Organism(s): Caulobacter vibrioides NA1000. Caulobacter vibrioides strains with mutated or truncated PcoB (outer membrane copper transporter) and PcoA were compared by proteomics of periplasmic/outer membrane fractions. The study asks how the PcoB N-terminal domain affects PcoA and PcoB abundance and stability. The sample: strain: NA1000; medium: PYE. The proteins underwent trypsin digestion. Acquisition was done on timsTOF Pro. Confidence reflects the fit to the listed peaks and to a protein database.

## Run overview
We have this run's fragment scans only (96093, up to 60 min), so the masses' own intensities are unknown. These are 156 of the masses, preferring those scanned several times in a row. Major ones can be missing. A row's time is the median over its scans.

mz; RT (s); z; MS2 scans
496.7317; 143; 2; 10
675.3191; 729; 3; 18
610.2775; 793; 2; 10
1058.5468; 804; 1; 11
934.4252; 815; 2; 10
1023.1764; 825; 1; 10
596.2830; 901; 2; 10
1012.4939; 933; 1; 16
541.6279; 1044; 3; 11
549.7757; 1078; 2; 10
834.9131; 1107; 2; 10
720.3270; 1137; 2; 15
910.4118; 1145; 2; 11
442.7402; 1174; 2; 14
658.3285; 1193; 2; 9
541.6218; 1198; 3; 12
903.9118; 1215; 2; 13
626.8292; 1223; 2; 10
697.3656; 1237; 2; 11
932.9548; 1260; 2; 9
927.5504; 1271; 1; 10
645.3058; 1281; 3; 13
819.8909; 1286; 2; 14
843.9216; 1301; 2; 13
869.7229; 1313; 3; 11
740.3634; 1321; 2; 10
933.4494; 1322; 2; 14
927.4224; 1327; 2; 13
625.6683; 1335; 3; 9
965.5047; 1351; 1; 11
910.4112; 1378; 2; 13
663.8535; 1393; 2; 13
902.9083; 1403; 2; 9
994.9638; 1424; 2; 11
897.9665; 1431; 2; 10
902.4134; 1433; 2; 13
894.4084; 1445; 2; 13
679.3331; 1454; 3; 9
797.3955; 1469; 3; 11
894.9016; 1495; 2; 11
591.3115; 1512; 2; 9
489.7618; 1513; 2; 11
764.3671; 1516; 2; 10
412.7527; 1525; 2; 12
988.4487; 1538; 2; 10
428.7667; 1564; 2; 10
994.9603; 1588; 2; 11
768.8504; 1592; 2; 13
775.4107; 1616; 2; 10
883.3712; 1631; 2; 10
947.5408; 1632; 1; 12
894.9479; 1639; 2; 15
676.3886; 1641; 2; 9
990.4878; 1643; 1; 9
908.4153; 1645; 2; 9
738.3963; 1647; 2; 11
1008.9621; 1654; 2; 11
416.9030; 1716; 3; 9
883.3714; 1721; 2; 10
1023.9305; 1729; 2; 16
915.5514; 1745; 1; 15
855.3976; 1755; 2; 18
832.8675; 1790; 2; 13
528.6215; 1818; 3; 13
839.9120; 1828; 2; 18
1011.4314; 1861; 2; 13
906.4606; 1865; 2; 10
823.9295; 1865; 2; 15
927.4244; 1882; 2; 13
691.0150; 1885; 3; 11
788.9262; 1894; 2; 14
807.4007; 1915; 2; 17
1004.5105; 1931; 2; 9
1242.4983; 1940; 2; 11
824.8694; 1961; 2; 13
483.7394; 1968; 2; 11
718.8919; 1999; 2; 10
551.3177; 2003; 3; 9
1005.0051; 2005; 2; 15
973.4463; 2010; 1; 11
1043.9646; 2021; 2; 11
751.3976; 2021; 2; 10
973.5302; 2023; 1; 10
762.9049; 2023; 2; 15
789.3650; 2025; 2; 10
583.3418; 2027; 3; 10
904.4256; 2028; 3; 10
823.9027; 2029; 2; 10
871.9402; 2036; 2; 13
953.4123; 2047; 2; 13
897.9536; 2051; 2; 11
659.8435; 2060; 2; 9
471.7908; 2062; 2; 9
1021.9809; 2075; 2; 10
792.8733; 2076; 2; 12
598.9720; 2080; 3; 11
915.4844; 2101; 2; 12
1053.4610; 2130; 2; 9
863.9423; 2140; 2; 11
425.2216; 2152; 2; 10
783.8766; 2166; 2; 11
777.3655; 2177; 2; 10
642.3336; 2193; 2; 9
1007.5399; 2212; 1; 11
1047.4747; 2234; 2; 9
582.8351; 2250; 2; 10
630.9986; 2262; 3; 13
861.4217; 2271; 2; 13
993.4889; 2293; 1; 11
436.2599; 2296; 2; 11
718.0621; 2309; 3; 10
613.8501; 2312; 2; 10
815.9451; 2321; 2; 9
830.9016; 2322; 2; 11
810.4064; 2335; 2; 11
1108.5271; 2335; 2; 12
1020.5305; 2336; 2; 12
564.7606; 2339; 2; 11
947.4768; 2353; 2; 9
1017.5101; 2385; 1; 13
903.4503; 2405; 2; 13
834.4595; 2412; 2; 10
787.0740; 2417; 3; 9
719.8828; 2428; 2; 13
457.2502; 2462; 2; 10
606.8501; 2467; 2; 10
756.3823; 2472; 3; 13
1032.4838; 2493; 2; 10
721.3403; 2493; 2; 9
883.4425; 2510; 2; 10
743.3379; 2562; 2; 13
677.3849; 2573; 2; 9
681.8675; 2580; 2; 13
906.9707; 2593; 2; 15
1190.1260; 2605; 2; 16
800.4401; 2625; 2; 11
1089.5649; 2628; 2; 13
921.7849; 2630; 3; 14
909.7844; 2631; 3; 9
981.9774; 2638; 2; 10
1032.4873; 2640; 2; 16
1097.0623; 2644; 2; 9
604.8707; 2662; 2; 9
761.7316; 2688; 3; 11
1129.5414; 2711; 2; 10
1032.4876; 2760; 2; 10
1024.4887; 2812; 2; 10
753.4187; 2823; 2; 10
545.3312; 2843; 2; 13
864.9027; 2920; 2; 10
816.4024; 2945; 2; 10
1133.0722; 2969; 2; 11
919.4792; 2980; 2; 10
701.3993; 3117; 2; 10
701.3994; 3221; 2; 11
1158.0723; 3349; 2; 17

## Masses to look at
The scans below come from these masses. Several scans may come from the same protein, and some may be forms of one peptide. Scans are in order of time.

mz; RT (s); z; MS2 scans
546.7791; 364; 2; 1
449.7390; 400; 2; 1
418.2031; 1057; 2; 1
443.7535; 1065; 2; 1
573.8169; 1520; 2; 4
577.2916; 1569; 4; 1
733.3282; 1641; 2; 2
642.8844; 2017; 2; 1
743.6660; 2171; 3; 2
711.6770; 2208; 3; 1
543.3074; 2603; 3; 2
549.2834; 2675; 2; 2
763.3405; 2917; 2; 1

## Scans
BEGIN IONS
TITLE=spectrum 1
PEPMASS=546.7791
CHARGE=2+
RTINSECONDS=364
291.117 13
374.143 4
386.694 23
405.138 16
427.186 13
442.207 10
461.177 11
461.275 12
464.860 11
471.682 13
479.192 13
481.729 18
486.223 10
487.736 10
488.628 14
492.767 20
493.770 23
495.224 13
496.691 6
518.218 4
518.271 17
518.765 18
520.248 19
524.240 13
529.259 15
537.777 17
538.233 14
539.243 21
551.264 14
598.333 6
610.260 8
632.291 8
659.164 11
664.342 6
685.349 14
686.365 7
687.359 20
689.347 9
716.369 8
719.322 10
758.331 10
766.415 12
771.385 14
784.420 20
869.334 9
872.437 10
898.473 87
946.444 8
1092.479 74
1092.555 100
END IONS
Peak annotations:
  461.28 y4
  598.33 y5
  685.35 y6
  784.42 y7
  898.47 y8
  518.27 y9(2+)
  495.22 b5
  632.29 b6
  719.32 b7
  946.44 b9
  766.42 y7-18
  291.12 b3-18
  537.78 p-18(2+)
  1092.56 p
Best candidate: GHNVSHSNIK, firm

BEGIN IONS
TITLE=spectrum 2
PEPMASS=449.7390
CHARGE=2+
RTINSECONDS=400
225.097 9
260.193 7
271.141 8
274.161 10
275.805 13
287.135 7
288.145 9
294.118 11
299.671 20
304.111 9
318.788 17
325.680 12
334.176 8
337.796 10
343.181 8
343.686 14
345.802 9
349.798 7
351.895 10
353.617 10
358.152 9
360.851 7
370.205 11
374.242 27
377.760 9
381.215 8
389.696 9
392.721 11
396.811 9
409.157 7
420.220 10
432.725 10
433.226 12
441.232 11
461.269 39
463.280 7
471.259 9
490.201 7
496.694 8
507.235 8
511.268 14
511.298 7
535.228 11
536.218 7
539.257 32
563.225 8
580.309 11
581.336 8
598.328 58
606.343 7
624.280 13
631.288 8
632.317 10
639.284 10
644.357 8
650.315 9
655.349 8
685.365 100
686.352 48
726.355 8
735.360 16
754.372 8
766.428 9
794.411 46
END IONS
Relative to scan 1, this peptide measures about 194.08 Da lighter. Shared peaks include that scan's y4, y5 and y6.
Peak annotations:
  260.19 y2
  374.24 y3
  461.27 y4
  598.33 y5
  299.67 y5(2+)
  685.37 y6
  343.18 y6(2+)
  392.72 y7(2+)
  639.28 b6
  580.31 y5-18
  334.18 y6-18(2+)
  766.43 y7-18
  507.24 b5-18
  441.23 p-17(2+)
Best candidate: NVSHSNIK, firm

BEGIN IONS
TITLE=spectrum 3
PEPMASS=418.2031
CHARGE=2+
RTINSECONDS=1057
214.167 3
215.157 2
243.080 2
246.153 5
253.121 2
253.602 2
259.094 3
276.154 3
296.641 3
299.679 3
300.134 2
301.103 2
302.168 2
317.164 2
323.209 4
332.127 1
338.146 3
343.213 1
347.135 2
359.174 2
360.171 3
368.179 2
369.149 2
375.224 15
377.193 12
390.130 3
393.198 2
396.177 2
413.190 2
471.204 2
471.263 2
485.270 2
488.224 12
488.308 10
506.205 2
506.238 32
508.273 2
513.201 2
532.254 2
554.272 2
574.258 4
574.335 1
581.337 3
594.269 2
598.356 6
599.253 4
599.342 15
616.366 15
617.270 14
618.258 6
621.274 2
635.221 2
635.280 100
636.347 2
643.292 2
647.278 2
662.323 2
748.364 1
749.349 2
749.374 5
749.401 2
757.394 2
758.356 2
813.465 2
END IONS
Peak annotations:
  246.15 y2
  377.19 y3
  506.24 y4
  635.28 y5
  748.36 y6
  360.17 y3-17
  488.22 y4-18
  617.27 y5-18
  618.26 y5-17
  302.17 a3
  259.09 internal EE
  332.13 internal EMA
  390.13 internal EEM
Best candidate: SLEEMAR, firm
Apparently also in the isolation window: SMQIVEK, charge 2, m/z 417.72; its peaks: y2 276.15, b3 347.14, y3 375.22, y4 488.31, y5 616.37

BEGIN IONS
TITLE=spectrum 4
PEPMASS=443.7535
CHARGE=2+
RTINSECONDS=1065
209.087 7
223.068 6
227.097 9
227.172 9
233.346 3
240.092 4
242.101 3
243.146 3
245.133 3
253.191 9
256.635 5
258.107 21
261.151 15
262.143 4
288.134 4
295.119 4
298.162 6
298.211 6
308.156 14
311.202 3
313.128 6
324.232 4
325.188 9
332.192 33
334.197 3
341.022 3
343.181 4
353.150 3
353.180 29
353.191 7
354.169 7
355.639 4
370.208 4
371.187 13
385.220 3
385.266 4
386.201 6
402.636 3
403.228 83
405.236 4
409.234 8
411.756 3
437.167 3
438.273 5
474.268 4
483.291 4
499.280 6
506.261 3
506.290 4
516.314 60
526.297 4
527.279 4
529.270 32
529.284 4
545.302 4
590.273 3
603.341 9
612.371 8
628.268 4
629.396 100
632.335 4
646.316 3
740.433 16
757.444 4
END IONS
Peak annotations:
  261.15 y2
  332.19 y3
  403.23 y4
  516.31 y5
  629.40 y6
  757.44 y7
  258.11 b2
  371.19 b3
  243.15 y2-18
  385.22 y4-18
  386.20 y4-17
  499.28 y5-17
  612.37 y6-17
  740.43 y7-17
  353.18 b3-18
  354.17 b3-17
  227.17 internal LL
  298.21 internal LLA
  370.21 internal LAAN
Best candidate: EQLLAANK, firm

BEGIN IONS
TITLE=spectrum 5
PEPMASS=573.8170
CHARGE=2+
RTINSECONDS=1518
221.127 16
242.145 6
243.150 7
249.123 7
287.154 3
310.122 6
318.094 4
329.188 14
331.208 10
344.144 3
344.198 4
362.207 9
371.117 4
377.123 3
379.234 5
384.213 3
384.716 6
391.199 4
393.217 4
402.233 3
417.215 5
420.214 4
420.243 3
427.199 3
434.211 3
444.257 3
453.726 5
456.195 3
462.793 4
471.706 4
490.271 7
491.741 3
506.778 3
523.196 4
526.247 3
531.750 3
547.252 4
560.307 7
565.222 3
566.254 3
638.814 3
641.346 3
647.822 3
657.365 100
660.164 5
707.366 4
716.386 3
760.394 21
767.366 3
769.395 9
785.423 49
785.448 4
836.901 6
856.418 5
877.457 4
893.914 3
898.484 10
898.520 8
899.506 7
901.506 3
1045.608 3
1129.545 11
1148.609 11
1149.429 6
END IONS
Peak annotations:
  331.21 y3
  560.31 y5
  657.37 y6
  329.19 y6(2+)
  785.42 y7
  393.22 y7(2+)
  898.52 y8
  249.12 b2
  362.21 b3
  490.27 b4
  384.21 y7-18(2+)
  344.20 b3-18
  856.42 b8-17
  221.13 a2
Best candidate: TFIQPTQGVR, firm

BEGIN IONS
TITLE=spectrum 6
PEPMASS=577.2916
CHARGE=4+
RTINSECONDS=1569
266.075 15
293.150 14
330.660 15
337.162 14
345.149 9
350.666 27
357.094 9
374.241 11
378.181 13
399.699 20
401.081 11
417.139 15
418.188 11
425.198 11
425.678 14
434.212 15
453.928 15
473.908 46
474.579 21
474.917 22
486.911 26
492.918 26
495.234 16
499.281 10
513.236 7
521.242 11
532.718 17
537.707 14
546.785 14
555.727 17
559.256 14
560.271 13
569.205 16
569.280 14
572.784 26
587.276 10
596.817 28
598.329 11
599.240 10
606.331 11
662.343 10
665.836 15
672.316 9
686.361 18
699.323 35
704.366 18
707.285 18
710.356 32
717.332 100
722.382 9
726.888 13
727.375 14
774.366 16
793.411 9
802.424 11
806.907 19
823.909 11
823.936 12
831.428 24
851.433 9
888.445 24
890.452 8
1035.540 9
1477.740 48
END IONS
Peak annotations:
  374.24 y3
  598.33 y5
  1035.54 y9
  546.79 y10(2+)
  710.36 y13(2+)
  473.91 y13(3+)
  492.92 y14(3+)
  823.94 y16(2+)
  559.26 b4
  330.66 b5(2+)
  717.33 b6
  699.32 b6-18
  418.19 a3
  572.78 p-18(4+)
  425.20 internal MVGH
Best candidate: RC[Carbamidomethyl]ELTGIGPMVGHNVSHSNIK, good

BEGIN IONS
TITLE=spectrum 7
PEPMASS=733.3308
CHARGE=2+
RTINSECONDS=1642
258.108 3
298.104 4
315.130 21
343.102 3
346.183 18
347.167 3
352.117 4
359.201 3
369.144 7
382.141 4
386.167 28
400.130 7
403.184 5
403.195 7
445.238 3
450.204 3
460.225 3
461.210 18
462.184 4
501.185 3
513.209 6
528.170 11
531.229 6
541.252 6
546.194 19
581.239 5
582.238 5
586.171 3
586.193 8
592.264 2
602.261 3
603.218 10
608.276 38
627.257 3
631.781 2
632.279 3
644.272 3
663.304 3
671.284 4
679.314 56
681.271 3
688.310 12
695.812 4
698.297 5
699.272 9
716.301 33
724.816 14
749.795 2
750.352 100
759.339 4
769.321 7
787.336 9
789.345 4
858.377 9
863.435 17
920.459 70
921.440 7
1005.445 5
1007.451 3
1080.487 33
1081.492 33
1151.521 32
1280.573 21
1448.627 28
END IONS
Peak annotations:
  346.18 y3
  461.21 y4
  608.28 y5
  679.31 y6
  750.35 y7
  863.44 y8
  920.46 y9
  1080.49 y10
  1151.52 y11
  1280.57 y12
  315.13 b3
  386.17 b4
  546.19 b5
  603.22 b6
  716.30 b7
  787.34 b8
  858.38 b9
  1005.45 b10
  631.78 y12-18(2+)
  632.28 y12-17(2+)
  695.81 y13-18(2+)
  298.10 b3-17
  369.14 b4-17
  586.19 b6-17
  698.30 b7-18
  699.27 b7-17
  769.32 b8-18
  688.31 a7
  724.82 p-17(2+)
  258.11 internal QE
  1081.49 y10 M+1
Best candidate: GQEAC[Carbamidomethyl]GIAAFDGNR, firm

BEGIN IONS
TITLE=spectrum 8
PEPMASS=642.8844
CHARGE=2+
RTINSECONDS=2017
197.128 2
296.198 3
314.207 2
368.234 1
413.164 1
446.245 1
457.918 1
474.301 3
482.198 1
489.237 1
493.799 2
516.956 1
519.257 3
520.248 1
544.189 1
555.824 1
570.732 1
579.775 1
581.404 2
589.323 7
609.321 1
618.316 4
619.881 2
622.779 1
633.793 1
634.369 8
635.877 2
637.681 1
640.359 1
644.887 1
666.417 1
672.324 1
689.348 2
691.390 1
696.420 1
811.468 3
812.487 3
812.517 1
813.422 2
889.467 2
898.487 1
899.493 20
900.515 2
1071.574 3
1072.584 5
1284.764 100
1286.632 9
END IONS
Peak annotations:
  474.30 y4
  589.32 y5
  581.40 b5
  696.42 b6
  811.47 b7
  898.49 b8
  555.82 b10(2+)
  634.37 p-17(2+)
Best candidate: RVVLIDDSIVR, good
Apparently also in the isolation window: VLTAPLAVSAEGR, charge 2, m/z 642.37; its peaks: b3 314.21, y6 618.32, y7 689.35, y11 1071.57

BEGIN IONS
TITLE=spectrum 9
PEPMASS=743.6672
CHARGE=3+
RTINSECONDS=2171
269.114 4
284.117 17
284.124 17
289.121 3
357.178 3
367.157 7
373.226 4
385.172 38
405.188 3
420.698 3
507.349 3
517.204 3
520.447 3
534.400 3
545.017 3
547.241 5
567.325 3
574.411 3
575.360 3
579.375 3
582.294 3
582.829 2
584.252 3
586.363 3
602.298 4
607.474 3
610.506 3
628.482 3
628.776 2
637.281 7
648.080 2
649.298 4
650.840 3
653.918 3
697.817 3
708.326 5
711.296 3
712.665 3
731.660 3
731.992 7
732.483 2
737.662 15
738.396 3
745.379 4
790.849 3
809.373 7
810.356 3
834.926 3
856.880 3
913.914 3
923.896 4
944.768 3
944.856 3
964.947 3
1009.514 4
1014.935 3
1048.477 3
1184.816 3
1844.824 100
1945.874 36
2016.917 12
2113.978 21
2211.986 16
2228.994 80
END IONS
Peak annotations:
  373.23 y3
  708.33 y6
  809.37 y7
  405.19 y7(2+)
  810.36 y13(2+)
  1844.82 y15
  1945.87 y16
  649.30 y16(3+)
  2016.92 y17
  2113.98 y18
  284.12 b3
  385.17 b4
  637.28 b11(2+)
  913.91 y15-18(2+)
  1048.48 y18-18(2+)
  367.16 b4-18
  547.24 b10-17(2+)
  628.78 b11-17(2+)
  357.18 a4
  737.66 p-18(3+)
  2228.99 p
  517.20 internal TDHY
Best candidate: DPATPQFTDHYFTGDYPTR, firm

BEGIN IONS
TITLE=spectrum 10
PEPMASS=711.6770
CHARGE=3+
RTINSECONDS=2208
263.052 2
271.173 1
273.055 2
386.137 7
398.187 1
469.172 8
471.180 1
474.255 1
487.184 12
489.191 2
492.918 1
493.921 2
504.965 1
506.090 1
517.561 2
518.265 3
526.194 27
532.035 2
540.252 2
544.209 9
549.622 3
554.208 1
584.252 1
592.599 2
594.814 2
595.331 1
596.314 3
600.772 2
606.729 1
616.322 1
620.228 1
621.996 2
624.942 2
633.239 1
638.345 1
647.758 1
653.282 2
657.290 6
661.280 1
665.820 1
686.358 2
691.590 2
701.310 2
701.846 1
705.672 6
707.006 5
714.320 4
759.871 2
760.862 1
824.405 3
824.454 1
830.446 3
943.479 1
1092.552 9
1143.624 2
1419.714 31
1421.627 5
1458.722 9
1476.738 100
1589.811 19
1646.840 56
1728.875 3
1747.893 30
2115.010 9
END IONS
Peak annotations:
  518.27 y9(2+)
  1092.55 y10
  596.31 y11(2+)
  1419.71 y13
  1476.74 y14
  1589.81 y15
  1646.84 y16
  1747.89 y17
  273.06 b2
  386.14 b3
  487.18 b4
  544.21 b5
  657.29 b6
  714.32 b7
  701.85 y13-17(2+)
  1458.72 y14-18
  469.17 b4-18
  526.19 b5-18
  705.67 p-18(3+)
Best candidate: C[Pyro-carbamidomethyl]ELTGIGPMVGHNVSHSNIK, tentative

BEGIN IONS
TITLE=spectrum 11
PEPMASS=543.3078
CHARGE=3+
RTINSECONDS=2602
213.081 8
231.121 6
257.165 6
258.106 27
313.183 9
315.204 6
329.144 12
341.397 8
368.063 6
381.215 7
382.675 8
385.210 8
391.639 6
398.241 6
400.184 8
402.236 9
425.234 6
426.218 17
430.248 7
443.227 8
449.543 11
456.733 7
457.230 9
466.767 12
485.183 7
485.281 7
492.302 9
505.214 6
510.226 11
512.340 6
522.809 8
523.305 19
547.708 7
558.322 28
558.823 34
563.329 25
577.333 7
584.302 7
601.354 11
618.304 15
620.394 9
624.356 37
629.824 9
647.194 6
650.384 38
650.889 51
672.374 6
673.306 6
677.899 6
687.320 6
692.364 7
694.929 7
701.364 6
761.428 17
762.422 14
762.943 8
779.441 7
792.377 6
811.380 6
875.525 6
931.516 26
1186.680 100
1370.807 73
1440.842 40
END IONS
Peak annotations:
  624.36 y5
  761.43 y6
  381.22 y6(2+)
  931.52 y8
  522.81 y9(2+)
  558.32 y10(2+)
  1186.68 y11
  650.38 y12(2+)
  1370.81 y13
  258.11 b3
  329.14 b4
  584.30 b7
  558.82 y10(2+) M+1
  650.89 y12(2+) M+1
Best candidate: DAAAIAALGLHALQHR, firm

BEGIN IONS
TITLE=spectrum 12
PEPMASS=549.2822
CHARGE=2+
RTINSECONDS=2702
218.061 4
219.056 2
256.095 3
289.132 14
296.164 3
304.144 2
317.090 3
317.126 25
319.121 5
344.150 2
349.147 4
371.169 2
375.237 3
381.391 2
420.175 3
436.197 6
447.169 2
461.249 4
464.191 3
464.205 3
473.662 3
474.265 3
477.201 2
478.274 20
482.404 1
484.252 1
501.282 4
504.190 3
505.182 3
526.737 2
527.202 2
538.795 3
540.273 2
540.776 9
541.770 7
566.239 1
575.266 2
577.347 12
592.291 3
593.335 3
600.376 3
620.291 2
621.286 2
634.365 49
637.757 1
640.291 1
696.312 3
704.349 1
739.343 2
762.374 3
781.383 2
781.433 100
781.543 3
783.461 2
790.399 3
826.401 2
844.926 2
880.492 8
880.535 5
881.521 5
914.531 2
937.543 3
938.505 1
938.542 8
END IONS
Peak annotations:
  478.27 y4
  577.35 y5
  634.37 y6
  781.43 y7
  880.49 y8
  937.54 y9
  218.06 b2
  317.13 b3
  464.19 b4
  620.29 b6
  461.25 y4-17
  289.13 a3
  436.20 a4
  592.29 a6
  540.27 p-18(2+)
  540.78 p-17(2+)
Best candidate: C[Carbamidomethyl]GVFGVFGVR, firm

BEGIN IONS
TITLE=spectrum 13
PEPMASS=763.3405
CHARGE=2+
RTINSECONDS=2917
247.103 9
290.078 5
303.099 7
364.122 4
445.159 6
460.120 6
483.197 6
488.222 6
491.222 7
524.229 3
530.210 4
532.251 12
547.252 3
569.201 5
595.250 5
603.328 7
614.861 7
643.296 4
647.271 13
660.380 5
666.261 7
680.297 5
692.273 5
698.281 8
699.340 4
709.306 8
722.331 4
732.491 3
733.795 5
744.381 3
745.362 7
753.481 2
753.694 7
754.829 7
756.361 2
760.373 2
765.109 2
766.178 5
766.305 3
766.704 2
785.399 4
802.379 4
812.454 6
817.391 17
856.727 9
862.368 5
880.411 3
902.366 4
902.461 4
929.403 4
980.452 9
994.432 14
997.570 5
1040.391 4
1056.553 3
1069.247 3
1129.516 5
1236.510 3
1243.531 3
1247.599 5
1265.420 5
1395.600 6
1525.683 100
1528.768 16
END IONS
Peak annotations:
  532.25 y4
  647.27 y5
  760.37 y6
  817.39 y7
  980.45 y8
  709.31 b5
  766.31 b6
  994.43 b8
  754.83 p-17(2+)
  1525.68 p
Best candidate: WPDFYGIDMPER, good

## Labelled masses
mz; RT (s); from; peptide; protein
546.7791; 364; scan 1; GHNVSHSNIK; rpmB
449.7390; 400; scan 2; NVSHSNIK; rpmB
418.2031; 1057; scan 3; SLEEMAR; purF
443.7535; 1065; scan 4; EQLLAANK; purF
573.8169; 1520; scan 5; TFIQPTQGVR; purF
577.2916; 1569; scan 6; RC[Carbamidomethyl]ELTGIGPMVGHNVSHSNIK; rpmB
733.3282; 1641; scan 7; GQEAC[Carbamidomethyl]GIAAFDGNR; purF
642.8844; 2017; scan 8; RVVLIDDSIVR; purF
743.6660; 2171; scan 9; DPATPQFTDHYFTGDYPTR; purF
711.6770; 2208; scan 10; C[Pyro-carbamidomethyl]ELTGIGPMVGHNVSHSNIK (only a guess); rpmB, if the peptide is right
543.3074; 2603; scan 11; DAAAIAALGLHALQHR; purF
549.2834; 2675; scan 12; C[Carbamidomethyl]GVFGVFGVR; purF
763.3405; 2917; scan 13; WPDFYGIDMPER; purF

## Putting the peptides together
- Scans 1, 2 and 6: 3 peptides of Large ribosomal subunit protein bL28 (rpmB, B8H0R5). These scans cover residues 4-24 of its 99 residues. Scan 10 may belong here too.
- Scans 3, 4, 5, 7, 8, 9, 11, 12 and 13: 9 peptides of Amidophosphoribosyltransferase (purF, A0A0H3C8U0). These scans cover residues 28-67, 339-348, 367-377, 407-433 and 458-476 of its 500 residues.